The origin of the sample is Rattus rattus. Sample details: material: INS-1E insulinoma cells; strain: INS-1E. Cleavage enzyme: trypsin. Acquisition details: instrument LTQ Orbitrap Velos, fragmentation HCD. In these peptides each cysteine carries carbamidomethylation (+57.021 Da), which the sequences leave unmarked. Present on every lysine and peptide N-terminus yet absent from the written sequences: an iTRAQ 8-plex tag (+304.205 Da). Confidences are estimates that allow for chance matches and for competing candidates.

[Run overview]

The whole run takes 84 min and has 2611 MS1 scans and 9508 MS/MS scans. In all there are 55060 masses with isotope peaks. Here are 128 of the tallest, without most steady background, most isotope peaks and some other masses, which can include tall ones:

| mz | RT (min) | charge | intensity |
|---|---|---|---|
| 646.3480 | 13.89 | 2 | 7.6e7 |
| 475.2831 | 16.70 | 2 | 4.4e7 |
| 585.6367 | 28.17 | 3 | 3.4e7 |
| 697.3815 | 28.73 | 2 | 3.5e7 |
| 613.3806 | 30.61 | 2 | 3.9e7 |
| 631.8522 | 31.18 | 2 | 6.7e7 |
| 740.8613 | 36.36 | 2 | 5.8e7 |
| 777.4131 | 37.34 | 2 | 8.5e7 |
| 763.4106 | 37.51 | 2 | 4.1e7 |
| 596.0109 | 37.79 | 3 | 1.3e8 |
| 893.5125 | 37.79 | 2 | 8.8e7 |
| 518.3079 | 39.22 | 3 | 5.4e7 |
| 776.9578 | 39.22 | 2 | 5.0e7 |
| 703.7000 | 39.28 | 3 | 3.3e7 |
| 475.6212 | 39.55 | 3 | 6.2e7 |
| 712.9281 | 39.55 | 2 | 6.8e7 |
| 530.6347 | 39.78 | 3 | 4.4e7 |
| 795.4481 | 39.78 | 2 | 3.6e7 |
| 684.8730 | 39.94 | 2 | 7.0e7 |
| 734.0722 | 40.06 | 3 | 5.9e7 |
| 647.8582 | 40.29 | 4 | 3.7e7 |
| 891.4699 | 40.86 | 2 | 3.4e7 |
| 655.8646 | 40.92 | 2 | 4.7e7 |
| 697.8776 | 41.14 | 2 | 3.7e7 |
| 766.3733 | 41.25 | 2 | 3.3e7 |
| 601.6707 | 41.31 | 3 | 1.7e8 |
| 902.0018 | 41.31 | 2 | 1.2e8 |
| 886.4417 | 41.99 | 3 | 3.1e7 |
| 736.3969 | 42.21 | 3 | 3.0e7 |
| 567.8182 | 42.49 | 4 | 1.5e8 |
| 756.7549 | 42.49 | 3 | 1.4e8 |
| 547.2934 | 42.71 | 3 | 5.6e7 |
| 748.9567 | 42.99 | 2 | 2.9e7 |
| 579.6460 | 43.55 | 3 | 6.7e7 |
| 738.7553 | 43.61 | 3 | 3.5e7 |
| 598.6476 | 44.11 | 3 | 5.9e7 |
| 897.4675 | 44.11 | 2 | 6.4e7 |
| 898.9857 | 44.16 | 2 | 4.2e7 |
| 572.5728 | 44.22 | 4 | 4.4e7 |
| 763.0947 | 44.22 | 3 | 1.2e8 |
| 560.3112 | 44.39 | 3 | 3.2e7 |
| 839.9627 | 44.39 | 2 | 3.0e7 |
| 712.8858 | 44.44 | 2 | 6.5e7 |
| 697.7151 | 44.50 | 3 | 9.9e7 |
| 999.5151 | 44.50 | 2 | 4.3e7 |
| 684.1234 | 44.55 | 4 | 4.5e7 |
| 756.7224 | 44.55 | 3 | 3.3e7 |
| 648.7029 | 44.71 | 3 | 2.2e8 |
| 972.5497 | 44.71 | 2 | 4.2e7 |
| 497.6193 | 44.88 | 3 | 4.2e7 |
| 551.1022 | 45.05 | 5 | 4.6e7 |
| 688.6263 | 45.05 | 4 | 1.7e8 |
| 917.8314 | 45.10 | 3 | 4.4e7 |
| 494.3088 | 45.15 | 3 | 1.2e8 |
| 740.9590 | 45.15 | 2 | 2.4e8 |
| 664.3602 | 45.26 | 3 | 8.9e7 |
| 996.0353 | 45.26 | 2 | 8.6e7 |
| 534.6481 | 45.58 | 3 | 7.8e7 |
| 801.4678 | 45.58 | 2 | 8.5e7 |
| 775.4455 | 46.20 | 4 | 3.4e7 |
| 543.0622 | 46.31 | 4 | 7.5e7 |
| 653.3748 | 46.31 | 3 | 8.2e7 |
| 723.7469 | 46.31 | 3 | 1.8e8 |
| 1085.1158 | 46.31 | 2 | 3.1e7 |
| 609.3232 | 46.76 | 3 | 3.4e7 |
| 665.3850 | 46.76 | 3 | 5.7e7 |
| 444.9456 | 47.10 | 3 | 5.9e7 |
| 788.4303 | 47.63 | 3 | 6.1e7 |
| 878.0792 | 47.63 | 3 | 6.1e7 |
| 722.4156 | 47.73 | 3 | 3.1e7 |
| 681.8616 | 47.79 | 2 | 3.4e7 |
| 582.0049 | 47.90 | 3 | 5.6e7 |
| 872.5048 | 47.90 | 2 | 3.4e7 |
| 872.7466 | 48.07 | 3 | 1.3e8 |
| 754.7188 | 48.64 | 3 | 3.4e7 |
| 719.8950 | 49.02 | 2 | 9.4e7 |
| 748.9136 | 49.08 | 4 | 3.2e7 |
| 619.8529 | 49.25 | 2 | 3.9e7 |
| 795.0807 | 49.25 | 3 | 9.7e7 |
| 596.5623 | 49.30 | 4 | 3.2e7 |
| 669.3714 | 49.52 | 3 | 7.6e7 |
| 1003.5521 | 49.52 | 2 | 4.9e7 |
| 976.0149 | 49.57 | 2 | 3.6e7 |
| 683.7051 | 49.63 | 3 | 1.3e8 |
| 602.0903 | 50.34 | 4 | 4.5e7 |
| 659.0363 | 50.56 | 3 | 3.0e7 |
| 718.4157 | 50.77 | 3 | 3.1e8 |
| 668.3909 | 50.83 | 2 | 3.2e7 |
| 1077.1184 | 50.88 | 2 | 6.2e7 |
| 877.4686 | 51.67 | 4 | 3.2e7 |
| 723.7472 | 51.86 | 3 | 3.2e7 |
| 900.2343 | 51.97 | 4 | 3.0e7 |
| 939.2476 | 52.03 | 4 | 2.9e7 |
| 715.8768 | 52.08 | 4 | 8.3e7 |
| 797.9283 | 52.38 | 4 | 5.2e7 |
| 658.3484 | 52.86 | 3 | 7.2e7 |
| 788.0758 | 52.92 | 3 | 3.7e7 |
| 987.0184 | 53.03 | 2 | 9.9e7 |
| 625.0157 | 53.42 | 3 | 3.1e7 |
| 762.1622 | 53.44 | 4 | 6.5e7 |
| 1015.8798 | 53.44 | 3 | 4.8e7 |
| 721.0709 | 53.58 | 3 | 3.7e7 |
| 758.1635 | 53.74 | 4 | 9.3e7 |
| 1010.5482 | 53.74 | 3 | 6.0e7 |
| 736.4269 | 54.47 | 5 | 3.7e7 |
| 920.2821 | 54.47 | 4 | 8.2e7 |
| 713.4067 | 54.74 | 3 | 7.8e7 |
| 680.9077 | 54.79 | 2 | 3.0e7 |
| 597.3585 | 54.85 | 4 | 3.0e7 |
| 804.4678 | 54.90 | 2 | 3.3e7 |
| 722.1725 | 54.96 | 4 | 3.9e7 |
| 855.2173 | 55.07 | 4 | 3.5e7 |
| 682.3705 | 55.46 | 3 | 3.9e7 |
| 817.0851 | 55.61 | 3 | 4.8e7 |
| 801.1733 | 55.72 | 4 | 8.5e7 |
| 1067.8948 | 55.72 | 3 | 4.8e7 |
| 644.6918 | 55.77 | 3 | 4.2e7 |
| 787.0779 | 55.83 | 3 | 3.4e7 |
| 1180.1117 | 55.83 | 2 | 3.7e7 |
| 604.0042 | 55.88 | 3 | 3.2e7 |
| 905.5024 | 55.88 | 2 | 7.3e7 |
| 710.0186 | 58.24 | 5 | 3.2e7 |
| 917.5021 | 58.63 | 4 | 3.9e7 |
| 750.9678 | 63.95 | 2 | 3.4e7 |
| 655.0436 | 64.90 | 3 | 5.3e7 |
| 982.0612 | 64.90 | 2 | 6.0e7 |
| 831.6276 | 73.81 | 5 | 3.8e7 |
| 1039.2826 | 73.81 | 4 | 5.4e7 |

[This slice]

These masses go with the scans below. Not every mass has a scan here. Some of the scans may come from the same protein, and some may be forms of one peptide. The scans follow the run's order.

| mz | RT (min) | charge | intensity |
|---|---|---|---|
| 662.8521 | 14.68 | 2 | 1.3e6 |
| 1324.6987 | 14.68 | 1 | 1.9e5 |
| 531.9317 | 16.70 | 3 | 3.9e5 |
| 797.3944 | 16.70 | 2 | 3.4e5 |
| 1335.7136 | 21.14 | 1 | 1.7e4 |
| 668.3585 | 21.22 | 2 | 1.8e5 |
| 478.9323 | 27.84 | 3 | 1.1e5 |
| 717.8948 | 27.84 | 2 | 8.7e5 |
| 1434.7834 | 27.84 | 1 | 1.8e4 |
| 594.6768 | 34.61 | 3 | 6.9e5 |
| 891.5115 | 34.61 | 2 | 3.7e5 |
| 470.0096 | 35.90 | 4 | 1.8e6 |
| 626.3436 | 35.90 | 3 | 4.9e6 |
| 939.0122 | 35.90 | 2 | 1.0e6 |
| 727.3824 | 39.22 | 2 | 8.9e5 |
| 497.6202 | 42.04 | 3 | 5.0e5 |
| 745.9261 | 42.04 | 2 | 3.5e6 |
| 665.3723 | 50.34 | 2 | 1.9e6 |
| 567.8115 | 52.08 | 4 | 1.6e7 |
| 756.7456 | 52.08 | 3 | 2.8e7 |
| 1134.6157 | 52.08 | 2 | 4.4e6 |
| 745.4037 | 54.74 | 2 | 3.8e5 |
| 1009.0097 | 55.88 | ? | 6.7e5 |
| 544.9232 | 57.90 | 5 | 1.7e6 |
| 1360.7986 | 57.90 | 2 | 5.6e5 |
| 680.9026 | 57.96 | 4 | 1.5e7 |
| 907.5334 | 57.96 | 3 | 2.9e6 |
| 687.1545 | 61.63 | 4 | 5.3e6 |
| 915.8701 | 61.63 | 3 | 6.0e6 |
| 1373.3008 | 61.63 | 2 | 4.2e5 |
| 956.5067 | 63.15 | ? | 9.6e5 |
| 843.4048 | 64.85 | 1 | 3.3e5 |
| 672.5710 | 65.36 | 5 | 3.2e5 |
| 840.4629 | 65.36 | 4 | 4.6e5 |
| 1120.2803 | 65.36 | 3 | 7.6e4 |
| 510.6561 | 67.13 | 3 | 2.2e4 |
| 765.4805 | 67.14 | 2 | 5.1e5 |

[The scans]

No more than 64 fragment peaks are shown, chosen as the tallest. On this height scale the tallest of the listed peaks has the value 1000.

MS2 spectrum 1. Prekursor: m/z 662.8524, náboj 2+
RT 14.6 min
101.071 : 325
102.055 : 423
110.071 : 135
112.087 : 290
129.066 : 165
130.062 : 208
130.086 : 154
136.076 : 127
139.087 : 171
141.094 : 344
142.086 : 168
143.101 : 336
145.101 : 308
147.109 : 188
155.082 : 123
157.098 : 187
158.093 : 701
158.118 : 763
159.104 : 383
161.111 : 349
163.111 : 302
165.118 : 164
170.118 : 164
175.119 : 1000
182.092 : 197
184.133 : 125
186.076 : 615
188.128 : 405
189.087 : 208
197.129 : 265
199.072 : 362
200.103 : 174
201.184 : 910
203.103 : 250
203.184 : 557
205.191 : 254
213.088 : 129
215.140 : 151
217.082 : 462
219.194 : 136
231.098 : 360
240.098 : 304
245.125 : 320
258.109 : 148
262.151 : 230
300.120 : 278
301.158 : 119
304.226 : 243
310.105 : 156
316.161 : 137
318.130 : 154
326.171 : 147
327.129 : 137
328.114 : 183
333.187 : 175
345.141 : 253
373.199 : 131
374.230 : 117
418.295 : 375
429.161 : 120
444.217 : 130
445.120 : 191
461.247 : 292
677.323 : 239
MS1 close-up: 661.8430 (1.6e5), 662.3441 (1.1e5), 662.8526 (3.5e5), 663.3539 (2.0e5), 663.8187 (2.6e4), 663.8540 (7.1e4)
Peak labels:
m/z 175.119: y1
m/z 262.151: y2
m/z 333.187: y3
m/z 461.247: y4
m/z 677.323: y6
m/z 418.295: b1
m/z 158.093: y1-NH3
m/z 245.125: y2-NH3
m/z 316.161: y3-NH3
m/z 444.217: y4-NH3
m/z 300.120: internal-TES-H2O
m/z 318.130: internal-TES
m/z 327.129: internal-SEQ-H2O
m/z 345.141: internal-SEQ
m/z 101.071: immonium Q
m/z 102.055: immonium E
m/z 112.087: immonium R-NH3
Top candidate: LTESEQASR
How sure: 99%

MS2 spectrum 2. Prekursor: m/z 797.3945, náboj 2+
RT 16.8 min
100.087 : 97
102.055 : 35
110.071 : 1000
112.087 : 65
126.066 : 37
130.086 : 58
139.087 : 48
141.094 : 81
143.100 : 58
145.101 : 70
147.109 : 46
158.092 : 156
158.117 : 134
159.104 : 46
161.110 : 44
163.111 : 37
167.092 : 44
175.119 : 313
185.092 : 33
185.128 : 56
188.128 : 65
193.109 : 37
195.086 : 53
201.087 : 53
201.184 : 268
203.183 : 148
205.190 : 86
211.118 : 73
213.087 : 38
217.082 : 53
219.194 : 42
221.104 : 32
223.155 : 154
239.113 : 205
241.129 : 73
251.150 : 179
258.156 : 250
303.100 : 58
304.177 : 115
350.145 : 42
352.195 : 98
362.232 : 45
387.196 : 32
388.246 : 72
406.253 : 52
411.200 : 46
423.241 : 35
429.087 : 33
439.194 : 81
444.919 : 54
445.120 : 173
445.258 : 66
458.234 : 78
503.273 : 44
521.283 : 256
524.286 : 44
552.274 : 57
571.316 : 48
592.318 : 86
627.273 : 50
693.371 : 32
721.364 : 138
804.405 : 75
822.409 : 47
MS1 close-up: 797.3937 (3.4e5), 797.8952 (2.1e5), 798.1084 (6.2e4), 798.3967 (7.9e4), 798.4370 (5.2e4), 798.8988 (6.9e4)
Peak labels:
m/z 175.119: y1
m/z 406.253: b1
m/z 521.283: b2
m/z 592.318: b3
m/z 721.364: b4
m/z 822.409: b5
m/z 158.092: y1-NH3
m/z 258.156: y2-CH4SO
m/z 387.196: y3-CH4SO
m/z 458.234: y4-CH4SO
m/z 571.316: y5-CH4SO
m/z 503.273: b2-H2O
m/z 804.405: b5-H2O
m/z 693.371: a4
m/z 352.195: internal-THL
m/z 439.194: internal-AETH
m/z 102.055: immonium E
m/z 110.071: immonium H
m/z 112.087: immonium R-NH3
Top candidate: TDAETHLAEM[Oxidation]R
How sure: 99%

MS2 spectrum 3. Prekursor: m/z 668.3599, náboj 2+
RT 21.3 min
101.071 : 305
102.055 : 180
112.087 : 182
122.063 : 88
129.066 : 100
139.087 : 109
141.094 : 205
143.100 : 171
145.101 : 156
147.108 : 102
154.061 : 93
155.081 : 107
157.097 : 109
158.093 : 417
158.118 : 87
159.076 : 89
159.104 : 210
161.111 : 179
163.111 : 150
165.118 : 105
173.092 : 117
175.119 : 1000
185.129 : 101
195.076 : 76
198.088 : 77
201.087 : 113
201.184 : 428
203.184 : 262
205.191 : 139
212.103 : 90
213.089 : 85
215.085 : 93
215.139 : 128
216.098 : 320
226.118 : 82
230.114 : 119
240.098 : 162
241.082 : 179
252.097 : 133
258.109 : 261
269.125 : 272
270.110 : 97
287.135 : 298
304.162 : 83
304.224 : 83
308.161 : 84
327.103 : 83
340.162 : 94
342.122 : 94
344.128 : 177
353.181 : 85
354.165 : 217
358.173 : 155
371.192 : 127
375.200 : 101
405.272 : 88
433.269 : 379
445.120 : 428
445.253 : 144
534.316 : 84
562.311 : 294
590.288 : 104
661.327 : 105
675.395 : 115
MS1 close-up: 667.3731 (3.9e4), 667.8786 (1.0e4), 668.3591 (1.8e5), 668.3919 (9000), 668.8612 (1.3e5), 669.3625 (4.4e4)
Peak labels:
m/z 175.119: y1
m/z 304.162: y2
m/z 375.200: y3
m/z 590.288: y5
m/z 661.327: y6
m/z 433.269: b1
m/z 562.311: b2
m/z 675.395: b3
m/z 158.093: y1-NH3
m/z 287.135: y2-NH3
m/z 358.173: y3-NH3
m/z 405.272: a1
m/z 534.316: a2
m/z 101.071: immonium Q
m/z 102.055: immonium E
m/z 112.087: immonium R-NH3
Top candidate: QELASQAER
How sure: 99%

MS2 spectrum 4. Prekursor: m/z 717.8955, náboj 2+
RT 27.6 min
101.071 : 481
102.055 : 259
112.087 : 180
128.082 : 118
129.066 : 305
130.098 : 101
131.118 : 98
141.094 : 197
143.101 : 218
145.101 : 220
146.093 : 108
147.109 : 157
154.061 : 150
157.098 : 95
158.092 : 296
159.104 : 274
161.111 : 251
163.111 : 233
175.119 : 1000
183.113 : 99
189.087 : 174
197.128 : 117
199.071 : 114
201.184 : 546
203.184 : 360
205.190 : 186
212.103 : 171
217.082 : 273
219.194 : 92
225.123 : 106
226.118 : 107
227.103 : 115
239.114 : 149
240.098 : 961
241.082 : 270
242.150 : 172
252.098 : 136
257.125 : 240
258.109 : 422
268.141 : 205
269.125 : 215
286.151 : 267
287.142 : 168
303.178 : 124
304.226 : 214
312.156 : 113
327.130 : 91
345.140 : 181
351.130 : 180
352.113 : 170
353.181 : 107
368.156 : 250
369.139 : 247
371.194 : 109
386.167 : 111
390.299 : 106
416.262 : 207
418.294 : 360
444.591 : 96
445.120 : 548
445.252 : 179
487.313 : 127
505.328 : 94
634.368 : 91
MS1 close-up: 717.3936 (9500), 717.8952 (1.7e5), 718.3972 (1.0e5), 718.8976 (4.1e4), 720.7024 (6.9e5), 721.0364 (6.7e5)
Peak labels:
m/z 175.119: y1
m/z 303.178: y2
m/z 416.262: y3
m/z 418.294: b1
m/z 505.328: b2
m/z 634.368: b3
m/z 158.092: y1-NH3
m/z 286.151: y2-NH3
m/z 487.313: b2-H2O
m/z 390.299: a1
m/z 101.071: immonium Q
m/z 102.055: immonium E
m/z 112.087: immonium R-NH3
Top candidate: LSEQQELQR
How sure: 99%

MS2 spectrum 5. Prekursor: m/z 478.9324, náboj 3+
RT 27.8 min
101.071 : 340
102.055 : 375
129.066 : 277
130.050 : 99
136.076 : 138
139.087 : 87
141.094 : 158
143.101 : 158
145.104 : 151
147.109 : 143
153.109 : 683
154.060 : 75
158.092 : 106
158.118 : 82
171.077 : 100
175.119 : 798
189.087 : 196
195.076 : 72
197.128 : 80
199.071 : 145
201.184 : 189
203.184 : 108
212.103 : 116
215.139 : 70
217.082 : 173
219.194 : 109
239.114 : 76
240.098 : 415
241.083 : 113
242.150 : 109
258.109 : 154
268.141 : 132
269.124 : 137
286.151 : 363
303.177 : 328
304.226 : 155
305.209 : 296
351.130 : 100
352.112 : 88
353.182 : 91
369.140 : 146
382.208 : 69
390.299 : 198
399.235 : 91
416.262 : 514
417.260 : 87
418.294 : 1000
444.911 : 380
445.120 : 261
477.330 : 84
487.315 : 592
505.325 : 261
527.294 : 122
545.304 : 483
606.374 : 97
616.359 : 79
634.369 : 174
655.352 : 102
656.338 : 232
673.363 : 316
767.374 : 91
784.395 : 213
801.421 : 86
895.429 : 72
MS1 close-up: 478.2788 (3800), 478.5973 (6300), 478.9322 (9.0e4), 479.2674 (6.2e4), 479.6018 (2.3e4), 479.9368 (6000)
Same neutral mass as scan 4, at another charge and at about the same time. Shared peaks include that scan's b1, b2, b3, y1, y2 and y3.
Peak labels:
m/z 175.119: y1
m/z 303.177: y2
m/z 416.262: y3
m/z 545.304: y4
m/z 673.363: y5
m/z 801.421: y6
m/z 418.294: b1
m/z 505.325: b2
m/z 634.369: b3
m/z 158.092: y1-NH3
m/z 286.151: y2-NH3
m/z 399.235: y3-NH3
m/z 527.294: y4-H2O
m/z 655.352: y5-H2O
m/z 656.338: y5-NH3
m/z 784.395: y6-NH3
m/z 487.315: b2-H2O
m/z 616.359: b3-H2O
m/z 390.299: a1
m/z 477.330: a2
m/z 606.374: a3
m/z 189.087: internal-SE-CO
m/z 199.071: internal-SE-H2O
m/z 217.082: internal-SE
m/z 240.098: internal-EQ-H2O
m/z 242.150: internal-LQ
m/z 258.109: internal-EQ
m/z 101.071: immonium Q
m/z 102.055: immonium E
m/z 305.209: tag ion
m/z 417.260: y3 isotope
Top candidate: LSEQQELQR
How sure: 99%

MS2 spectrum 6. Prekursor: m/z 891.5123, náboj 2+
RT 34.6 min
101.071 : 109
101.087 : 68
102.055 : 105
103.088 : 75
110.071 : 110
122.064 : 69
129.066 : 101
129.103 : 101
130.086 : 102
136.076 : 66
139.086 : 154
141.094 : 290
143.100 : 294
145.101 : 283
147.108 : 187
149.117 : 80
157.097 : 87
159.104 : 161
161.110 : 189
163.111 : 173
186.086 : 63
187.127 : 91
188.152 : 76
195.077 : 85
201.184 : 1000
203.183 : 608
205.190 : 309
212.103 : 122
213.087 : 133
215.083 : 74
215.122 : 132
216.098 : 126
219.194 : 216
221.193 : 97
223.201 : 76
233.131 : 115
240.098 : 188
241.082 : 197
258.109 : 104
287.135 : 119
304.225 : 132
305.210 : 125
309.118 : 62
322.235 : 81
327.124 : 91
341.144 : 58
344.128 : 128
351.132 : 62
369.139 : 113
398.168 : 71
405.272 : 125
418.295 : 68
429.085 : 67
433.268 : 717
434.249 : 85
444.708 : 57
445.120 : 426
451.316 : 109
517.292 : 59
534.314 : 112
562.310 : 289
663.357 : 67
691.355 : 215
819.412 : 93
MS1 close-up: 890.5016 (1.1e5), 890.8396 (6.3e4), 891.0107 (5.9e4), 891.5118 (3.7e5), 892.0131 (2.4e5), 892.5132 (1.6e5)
Peak labels:
m/z 451.316: y1
m/z 433.268: b1
m/z 562.310: b2
m/z 691.355: b3
m/z 819.412: b4
m/z 405.272: a1
m/z 534.314: a2
m/z 663.357: a3
m/z 101.071: immonium Q
m/z 102.055: immonium E
m/z 305.210: tag ion
Top candidate: QEEQTNALLK
How sure: 80%
Other contenders: QEQEEARRK [15%]

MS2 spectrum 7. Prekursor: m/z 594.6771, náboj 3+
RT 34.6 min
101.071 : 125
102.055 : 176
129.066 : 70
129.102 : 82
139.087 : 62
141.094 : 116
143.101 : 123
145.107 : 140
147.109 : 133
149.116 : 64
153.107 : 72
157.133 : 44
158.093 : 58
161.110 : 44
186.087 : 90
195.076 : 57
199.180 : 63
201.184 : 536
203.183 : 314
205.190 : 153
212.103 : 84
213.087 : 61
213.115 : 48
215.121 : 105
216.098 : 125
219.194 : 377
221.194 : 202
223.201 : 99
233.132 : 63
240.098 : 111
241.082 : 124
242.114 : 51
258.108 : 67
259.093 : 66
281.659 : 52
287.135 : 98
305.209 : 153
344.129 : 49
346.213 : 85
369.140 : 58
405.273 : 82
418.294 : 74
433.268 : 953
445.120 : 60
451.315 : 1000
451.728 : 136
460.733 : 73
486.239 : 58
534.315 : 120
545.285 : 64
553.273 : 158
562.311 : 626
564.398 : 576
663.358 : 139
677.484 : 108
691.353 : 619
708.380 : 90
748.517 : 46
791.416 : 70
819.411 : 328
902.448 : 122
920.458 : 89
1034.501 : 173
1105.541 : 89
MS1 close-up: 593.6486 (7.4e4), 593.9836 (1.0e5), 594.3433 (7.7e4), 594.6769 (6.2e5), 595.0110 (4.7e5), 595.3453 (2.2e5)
Peak labels:
m/z 451.315: y1
m/z 564.398: y2
m/z 677.484: y3
m/z 748.517: y4
m/z 433.268: b1
m/z 562.311: b2
m/z 691.353: b3
m/z 819.411: b4
m/z 920.458: b5
m/z 1034.501: b6
m/z 1105.541: b7
m/z 545.285: b2-NH3
m/z 902.448: b5-H2O
m/z 405.273: a1
m/z 534.315: a2
m/z 663.358: a3
m/z 791.416: a4
m/z 158.093: internal-NA-CO
m/z 186.087: internal-NA
m/z 216.098: internal-TN
m/z 240.098: internal-EQ-H2O
m/z 241.082: internal-EE-H2O
m/z 258.108: internal-EQ
m/z 259.093: internal-EE
m/z 287.135: internal-TNA
m/z 101.071: immonium Q
m/z 102.055: immonium E
m/z 305.209: tag ion
Top candidate: QEEQTNALLK
How sure: 99%

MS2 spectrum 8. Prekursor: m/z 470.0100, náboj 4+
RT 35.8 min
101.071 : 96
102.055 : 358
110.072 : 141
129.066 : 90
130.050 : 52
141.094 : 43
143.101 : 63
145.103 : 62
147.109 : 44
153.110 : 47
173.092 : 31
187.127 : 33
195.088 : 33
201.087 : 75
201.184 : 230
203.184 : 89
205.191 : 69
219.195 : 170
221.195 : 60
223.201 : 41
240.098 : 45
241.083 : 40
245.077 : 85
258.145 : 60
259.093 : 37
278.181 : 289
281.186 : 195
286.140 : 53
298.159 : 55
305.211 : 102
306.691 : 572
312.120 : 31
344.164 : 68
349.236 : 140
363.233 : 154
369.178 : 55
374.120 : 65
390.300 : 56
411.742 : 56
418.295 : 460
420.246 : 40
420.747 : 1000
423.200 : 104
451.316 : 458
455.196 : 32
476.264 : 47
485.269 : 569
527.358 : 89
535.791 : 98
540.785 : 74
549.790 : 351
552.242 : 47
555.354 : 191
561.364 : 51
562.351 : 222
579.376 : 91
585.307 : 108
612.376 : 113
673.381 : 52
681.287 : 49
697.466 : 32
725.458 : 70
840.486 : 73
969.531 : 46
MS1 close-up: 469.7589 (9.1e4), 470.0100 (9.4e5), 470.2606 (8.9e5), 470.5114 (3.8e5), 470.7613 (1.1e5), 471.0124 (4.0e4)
Peak labels:
m/z 451.316: y1
m/z 579.376: y2
m/z 418.295: b1
m/z 555.354: b2
m/z 278.181: b2(2+)
m/z 612.376: b3
m/z 306.691: b3(2+)
m/z 725.458: b4
m/z 363.233: b4(2+)
m/z 840.486: b5
m/z 420.747: b5(2+)
m/z 969.531: b6
m/z 485.269: b6(2+)
m/z 549.790: b7(2+)
m/z 585.307: b8(2+)
m/z 561.364: y2-H2O
m/z 562.351: y2-NH3
m/z 411.742: b5-H2O(2+)
m/z 476.264: b6-H2O(2+)
m/z 540.785: b7-H2O(2+)
m/z 390.300: a1
m/z 527.358: a2
m/z 697.466: a4
m/z 173.092: internal-EA-CO
m/z 195.088: internal-HG
m/z 201.087: internal-EA
m/z 241.083: internal-EE-H2O
m/z 245.077: internal-DE
m/z 259.093: internal-EE
m/z 286.140: internal-GLD
m/z 374.120: internal-DEE
m/z 423.200: internal-HGLD
m/z 101.071: immonium Q
m/z 102.055: immonium E
m/z 110.072: immonium H
m/z 305.211: tag ion
Top candidate: LHGLDEEAEQK
How sure: 99%

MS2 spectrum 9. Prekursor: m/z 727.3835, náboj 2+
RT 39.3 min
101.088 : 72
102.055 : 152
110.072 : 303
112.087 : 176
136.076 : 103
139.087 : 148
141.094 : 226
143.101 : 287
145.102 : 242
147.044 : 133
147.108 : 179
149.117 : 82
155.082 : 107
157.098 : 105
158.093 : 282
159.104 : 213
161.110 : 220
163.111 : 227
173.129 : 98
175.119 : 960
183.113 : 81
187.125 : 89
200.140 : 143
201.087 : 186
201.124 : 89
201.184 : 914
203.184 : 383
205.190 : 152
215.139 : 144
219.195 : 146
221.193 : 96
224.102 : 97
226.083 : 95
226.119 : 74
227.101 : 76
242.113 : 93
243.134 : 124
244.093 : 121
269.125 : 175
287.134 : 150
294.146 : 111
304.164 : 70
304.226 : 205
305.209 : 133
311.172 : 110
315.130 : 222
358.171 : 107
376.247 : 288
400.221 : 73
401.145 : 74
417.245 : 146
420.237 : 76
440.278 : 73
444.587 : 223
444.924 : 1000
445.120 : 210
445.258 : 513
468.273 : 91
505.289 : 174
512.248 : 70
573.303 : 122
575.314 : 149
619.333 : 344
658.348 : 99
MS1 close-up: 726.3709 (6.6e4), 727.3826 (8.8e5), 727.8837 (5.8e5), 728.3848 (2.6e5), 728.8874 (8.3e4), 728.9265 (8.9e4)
Peak labels:
m/z 175.119: y1
m/z 304.164: y2
m/z 417.245: y3
m/z 575.314: y5
m/z 376.247: b1
m/z 505.289: b2
m/z 619.333: b3
m/z 158.093: y1-NH3
m/z 287.134: y2-NH3
m/z 400.221: y3-NH3
m/z 658.348: y6-CH4SO
m/z 102.055: immonium E
m/z 112.087: immonium R-NH3
m/z 305.209: tag ion
Top candidate: AENIM[Oxidation]ASLER
How sure: 99%

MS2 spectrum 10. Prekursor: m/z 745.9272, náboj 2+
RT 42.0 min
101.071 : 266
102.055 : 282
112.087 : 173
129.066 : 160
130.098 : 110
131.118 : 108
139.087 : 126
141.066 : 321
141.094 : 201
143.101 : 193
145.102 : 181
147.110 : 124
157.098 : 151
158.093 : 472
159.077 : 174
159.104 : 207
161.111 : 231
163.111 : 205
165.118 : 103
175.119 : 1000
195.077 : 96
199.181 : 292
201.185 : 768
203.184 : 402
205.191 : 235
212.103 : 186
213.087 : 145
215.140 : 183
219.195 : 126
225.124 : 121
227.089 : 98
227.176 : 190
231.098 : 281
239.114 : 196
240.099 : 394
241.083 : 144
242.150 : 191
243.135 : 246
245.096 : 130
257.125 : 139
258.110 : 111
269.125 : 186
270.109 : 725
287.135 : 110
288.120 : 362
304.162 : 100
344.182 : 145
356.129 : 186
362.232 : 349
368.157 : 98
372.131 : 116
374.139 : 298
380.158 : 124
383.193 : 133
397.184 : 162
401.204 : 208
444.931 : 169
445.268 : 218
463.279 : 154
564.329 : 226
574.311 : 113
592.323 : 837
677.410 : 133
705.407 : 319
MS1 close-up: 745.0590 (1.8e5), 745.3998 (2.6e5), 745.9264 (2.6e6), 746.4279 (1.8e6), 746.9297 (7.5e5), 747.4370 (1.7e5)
Peak labels:
m/z 175.119: y1
m/z 304.162: y2
m/z 362.232: b1
m/z 463.279: b2
m/z 592.323: b3
m/z 705.407: b4
m/z 158.093: y1-NH3
m/z 287.135: y2-NH3
m/z 445.268: b2-H2O
m/z 574.311: b3-H2O
m/z 564.329: a3
m/z 677.410: a4
m/z 344.182: internal-TEL
m/z 101.071: immonium Q
m/z 102.055: immonium E
m/z 112.087: immonium R-NH3
Top candidate: GTELLLQQER
How sure: 99%

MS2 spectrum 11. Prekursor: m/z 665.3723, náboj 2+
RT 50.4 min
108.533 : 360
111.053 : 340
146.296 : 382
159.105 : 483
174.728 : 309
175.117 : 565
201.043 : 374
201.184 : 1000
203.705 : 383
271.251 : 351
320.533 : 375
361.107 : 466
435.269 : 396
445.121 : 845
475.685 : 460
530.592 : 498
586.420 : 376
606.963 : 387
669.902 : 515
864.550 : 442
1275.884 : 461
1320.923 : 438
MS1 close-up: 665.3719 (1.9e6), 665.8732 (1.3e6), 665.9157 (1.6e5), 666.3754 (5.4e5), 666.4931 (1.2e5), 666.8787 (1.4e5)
Peak labels: nothing assigned
Top candidate: no confident match

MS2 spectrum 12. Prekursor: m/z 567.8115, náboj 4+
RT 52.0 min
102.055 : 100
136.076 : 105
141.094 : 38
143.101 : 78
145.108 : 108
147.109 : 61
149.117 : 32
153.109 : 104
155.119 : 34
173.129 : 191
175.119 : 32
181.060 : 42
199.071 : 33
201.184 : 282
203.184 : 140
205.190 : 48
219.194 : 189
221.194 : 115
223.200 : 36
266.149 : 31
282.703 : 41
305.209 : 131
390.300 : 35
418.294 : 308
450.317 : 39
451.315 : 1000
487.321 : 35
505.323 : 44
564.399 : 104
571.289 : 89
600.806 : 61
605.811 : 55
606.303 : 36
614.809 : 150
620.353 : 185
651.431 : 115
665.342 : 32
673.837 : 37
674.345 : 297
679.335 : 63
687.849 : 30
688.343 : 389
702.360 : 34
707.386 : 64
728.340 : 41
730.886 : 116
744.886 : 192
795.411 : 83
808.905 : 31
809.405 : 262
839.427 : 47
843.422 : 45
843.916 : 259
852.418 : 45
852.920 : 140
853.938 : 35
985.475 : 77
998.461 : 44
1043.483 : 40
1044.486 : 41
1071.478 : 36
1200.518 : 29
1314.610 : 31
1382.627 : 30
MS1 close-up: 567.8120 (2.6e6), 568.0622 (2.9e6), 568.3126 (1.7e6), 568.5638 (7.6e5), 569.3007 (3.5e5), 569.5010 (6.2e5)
Peak labels:
m/z 451.315: y1
m/z 564.399: y2
m/z 282.703: y2(2+)
m/z 651.431: y3
m/z 418.294: b1
m/z 505.323: b2
m/z 620.353: b3
m/z 707.386: b4
m/z 985.475: b6
m/z 571.289: b7(2+)
m/z 614.809: b8(2+)
m/z 688.343: b9(2+)
m/z 744.886: b10(2+)
m/z 809.405: b11(2+)
m/z 852.920: b12(2+)
m/z 487.321: b2-H2O
m/z 605.811: b8-H2O(2+)
m/z 606.303: b8-NH3(2+)
m/z 679.335: b9-H2O(2+)
m/z 843.916: b12-H2O(2+)
m/z 390.300: a1
m/z 102.055: immonium E
m/z 136.076: immonium Y
m/z 305.209: tag ion
Top candidate: LSDSYDRSFLESLK
How sure: 99%

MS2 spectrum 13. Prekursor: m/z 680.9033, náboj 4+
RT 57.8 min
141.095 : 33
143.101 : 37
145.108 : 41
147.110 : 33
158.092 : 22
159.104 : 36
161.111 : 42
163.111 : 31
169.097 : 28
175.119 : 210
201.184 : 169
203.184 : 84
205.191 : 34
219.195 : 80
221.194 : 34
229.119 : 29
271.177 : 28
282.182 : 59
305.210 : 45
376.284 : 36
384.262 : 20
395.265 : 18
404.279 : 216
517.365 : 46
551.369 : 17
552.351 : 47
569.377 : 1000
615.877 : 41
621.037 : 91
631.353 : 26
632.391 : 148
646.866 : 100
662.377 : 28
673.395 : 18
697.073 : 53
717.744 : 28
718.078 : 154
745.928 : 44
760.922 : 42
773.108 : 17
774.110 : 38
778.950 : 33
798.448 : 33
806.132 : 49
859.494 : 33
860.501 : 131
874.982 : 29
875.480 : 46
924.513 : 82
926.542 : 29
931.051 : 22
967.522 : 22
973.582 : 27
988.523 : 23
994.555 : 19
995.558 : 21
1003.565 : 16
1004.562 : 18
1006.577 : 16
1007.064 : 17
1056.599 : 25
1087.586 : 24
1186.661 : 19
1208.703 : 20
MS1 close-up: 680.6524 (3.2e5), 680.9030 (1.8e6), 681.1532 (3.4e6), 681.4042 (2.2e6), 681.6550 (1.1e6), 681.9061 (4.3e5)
Peak labels:
m/z 175.119: y1
m/z 569.377: y5
m/z 798.448: y8
m/z 615.877: y9(2+)
m/z 673.395: y10(2+)
m/z 931.051: y14(2+)
m/z 621.037: y14(3+)
m/z 697.073: y16(3+)
m/z 773.108: y18(3+)
m/z 404.279: b1
m/z 517.365: b2
m/z 632.391: b3
m/z 860.501: b5
m/z 973.582: b6
m/z 745.928: b10(2+)
m/z 718.078: b14(3+)
m/z 774.110: b16(3+)
m/z 158.092: y1-NH3
m/z 271.177: y2-NH3
m/z 384.262: y3-NH3
m/z 552.351: y5-NH3
m/z 376.284: a1
m/z 169.097: internal-PA
m/z 229.119: internal-LD
m/z 282.182: internal-PAL
m/z 395.265: internal-PALI
m/z 662.377: internal-DKGG
m/z 305.210: tag ion
Top candidate: VLDLDLFRVDKGGDPALIR
How sure: 99%

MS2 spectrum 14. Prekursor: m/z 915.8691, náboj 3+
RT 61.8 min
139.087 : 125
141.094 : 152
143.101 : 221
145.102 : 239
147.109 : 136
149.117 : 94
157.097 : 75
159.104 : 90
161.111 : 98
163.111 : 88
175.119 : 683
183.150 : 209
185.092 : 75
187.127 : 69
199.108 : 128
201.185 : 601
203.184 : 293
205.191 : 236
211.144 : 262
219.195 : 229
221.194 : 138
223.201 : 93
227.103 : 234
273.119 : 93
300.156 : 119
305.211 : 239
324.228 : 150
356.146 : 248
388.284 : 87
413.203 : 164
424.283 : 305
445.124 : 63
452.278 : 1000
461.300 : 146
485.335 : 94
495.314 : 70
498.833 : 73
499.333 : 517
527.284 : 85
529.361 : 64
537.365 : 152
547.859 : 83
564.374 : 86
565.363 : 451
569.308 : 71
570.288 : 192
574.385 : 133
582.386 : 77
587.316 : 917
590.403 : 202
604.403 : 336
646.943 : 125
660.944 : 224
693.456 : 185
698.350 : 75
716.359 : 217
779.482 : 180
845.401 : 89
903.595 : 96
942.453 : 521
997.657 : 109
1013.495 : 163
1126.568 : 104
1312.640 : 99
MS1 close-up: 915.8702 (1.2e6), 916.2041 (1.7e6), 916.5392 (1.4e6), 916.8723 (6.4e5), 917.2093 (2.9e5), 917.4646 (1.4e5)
Peak labels:
m/z 175.119: y1
m/z 587.316: y5
m/z 716.359: y6
m/z 845.401: y7
m/z 942.453: y8
m/z 1013.495: y9
m/z 1126.568: y10
m/z 1312.640: y12
m/z 452.278: b1
m/z 565.363: b2
m/z 997.657: b3
m/z 499.333: b3(2+)
m/z 547.859: b4(2+)
m/z 604.403: b5(2+)
m/z 660.944: b6(2+)
m/z 273.119: y2-NH3
m/z 569.308: y5-H2O
m/z 570.288: y5-NH3
m/z 698.350: y6-H2O
m/z 424.283: a1
m/z 537.365: a2
m/z 157.097: internal-PS-CO
m/z 183.150: internal-PL-CO
m/z 185.092: internal-PS
m/z 199.108: internal-PE-CO
m/z 211.144: internal-PL
m/z 227.103: internal-PE
m/z 300.156: internal-IGE
m/z 324.228: internal-PLL
m/z 356.146: internal-PEE
m/z 413.203: internal-PSLD
m/z 305.211: tag ion
Top candidate: FLKPLLIGELAPEEPSLDR
How sure: 99%

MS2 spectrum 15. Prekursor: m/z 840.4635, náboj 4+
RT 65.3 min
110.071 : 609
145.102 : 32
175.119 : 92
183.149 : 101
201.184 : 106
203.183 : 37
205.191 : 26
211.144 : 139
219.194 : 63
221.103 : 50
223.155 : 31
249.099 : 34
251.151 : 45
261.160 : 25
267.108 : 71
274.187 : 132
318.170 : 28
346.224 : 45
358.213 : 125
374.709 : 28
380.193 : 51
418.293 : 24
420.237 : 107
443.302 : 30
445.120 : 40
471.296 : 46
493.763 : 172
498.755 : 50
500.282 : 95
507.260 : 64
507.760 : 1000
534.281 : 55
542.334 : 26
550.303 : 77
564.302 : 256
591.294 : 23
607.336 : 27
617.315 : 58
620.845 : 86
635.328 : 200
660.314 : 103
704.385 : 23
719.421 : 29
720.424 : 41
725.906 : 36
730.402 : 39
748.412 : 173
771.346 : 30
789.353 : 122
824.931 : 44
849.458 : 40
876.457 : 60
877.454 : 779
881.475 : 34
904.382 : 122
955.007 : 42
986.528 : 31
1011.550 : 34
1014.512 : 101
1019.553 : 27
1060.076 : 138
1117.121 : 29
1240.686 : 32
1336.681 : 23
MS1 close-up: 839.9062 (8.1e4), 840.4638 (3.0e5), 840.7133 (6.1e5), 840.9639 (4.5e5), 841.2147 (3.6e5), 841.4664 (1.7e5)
Peak labels:
m/z 175.119: y1
m/z 274.187: y2
m/z 500.282: y4
m/z 660.314: y5
m/z 789.353: y6
m/z 904.382: y7
m/z 1336.681: y8
m/z 824.931: y11(2+)
m/z 881.475: y12(2+)
m/z 955.007: y13(2+)
m/z 1011.550: y14(2+)
m/z 1060.076: y15(2+)
m/z 420.237: b1
m/z 534.281: b2
m/z 635.328: b3
m/z 748.412: b4
m/z 877.454: b5
m/z 1014.512: b6
m/z 507.760: b6(2+)
m/z 564.302: b7(2+)
m/z 1240.686: b8
m/z 620.845: b8(2+)
m/z 725.906: b10(2+)
m/z 771.346: y6-H2O
m/z 617.315: b3-H2O
m/z 730.402: b4-H2O
m/z 498.755: b6-H2O(2+)
m/z 607.336: a3
m/z 720.424: a4
m/z 849.458: a5
m/z 986.528: a6
m/z 183.149: internal-LP-CO
m/z 211.144: internal-LP
m/z 223.155: internal-HL-CO
m/z 249.099: internal-EH-H2O
m/z 251.151: internal-HL
m/z 261.160: internal-LF
m/z 267.108: internal-EH
m/z 358.213: internal-PLF
m/z 380.193: internal-IEH
m/z 471.296: internal-LPLF
m/z 542.334: internal-PLFLA
m/z 110.071: immonium H
Top candidate: DNTIEHLLPLFLAQLKDECPEVR
How sure: 99%

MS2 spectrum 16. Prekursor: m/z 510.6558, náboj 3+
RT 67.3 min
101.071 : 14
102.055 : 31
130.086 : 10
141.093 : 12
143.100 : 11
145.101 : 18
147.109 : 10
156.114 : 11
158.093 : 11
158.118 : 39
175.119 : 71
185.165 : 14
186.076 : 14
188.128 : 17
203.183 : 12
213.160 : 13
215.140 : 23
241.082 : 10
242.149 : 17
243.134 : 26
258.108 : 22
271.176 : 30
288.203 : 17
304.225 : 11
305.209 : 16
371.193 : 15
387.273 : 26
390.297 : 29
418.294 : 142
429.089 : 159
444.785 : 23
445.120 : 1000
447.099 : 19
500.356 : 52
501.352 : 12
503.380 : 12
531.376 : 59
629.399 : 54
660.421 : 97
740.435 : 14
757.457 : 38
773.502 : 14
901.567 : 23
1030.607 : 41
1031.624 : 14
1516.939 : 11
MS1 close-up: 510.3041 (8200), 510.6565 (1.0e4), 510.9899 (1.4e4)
Peak labels:
m/z 175.119: y1
m/z 288.203: y2
m/z 387.273: y3
m/z 500.356: y4
m/z 629.399: y5
m/z 757.457: y6
m/z 418.294: b1
m/z 531.376: b2
m/z 660.421: b3
m/z 773.502: b4
m/z 901.567: b5
m/z 1030.607: b6
m/z 158.093: y1-NH3
m/z 271.176: y2-NH3
m/z 740.435: y6-NH3
m/z 390.297: a1
m/z 503.380: a2
m/z 371.193: internal-ELQ
m/z 101.071: immonium Q
m/z 102.055: immonium E
m/z 305.209: tag ion
m/z 501.352: y4 isotope
m/z 1031.624: b6 isotope
Top candidate: LLELQELVLR
How sure: 99%

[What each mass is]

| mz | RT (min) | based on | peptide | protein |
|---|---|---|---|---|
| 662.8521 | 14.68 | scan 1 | LTESEQASR | Numa1 |
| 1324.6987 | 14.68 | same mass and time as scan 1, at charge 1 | LTESEQASR | Numa1 |
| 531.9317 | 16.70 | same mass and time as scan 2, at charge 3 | TDAETHLAEM[Oxidation]R | Numa1 |
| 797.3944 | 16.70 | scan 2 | TDAETHLAEM[Oxidation]R | Numa1 |
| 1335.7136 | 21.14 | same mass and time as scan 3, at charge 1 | QELASQAER | Numa1 |
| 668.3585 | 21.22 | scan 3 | QELASQAER | Numa1 |
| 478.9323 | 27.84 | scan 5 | LSEQQELQR | Syne1 |
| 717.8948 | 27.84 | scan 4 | LSEQQELQR | Syne1 |
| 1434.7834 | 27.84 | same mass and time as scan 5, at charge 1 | LSEQQELQR | Syne1 |
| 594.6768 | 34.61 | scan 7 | QEEQTNALLK | Syne1 |
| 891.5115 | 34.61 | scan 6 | QEEQTNALLK (uncertain) | Syne1, if the peptide is right |
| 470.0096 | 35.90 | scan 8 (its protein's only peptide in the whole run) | LHGLDEEAEQK | Mcm4 (rests on one peptide) |
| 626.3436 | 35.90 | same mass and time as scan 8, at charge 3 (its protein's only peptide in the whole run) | LHGLDEEAEQK | Mcm4 (rests on one peptide) |
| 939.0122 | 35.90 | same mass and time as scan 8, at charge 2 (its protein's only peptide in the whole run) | LHGLDEEAEQK | Mcm4 (rests on one peptide) |
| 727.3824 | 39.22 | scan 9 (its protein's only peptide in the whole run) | AENIM[Oxidation]ASLER | Dock11 (rests on one peptide) |
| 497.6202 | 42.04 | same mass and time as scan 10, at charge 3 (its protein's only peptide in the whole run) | GTELLLQQER | Lnpep (rests on one peptide) |
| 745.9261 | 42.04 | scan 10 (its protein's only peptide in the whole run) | GTELLLQQER | Lnpep (rests on one peptide) |
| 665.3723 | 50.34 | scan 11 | unknown | - |
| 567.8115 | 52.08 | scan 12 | LSDSYDRSFLESLK | Pbld |
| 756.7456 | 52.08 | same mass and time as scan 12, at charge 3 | LSDSYDRSFLESLK | Pbld |
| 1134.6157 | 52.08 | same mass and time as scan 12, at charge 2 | LSDSYDRSFLESLK | Pbld |
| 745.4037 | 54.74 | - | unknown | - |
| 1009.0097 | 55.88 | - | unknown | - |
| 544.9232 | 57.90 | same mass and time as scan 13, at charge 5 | VLDLDLFRVDKGGDPALIR | Sars1 |
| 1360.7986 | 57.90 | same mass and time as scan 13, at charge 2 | VLDLDLFRVDKGGDPALIR | Sars1 |
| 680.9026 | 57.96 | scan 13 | VLDLDLFRVDKGGDPALIR | Sars1 |
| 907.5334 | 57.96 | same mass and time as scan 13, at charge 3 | VLDLDLFRVDKGGDPALIR | Sars1 |
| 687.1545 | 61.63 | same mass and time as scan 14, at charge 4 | FLKPLLIGELAPEEPSLDR | Fads2 |
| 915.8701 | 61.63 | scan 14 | FLKPLLIGELAPEEPSLDR | Fads2 |
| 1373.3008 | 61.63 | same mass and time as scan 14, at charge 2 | FLKPLLIGELAPEEPSLDR | Fads2 |
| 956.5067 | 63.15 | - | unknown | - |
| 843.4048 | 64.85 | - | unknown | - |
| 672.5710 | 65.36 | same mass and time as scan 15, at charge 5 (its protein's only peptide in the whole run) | DNTIEHLLPLFLAQLKDECPEVR | Ppp2r1a (rests on one peptide) |
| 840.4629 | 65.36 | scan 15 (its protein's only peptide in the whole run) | DNTIEHLLPLFLAQLKDECPEVR | Ppp2r1a (rests on one peptide) |
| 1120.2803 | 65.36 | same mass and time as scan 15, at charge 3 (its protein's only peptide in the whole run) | DNTIEHLLPLFLAQLKDECPEVR | Ppp2r1a (rests on one peptide) |
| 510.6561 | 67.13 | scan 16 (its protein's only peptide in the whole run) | LLELQELVLR | Golga2 (rests on one peptide) |
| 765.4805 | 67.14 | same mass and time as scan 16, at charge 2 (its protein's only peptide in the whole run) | LLELQELVLR | Golga2 (rests on one peptide) |

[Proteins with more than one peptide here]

- Scans 1, 2 and 3: 3 peptides of Nuclear mitotic apparatus protein 1 (Numa1, F1LW91, Rattus norvegicus). These scans cover residues 1307-1315, 1479-1489 and 1552-1560 of its 2106 residues.
- Scans 4, 5 and 7: 2 peptides of Spectrin repeat containing nuclear envelope protein 1 (Syne1, A0ABK0LBQ4, Rattus norvegicus). These scans cover residues 7246-7255 and 7914-7922 of its 8717 residues. Scan 6 may belong here too.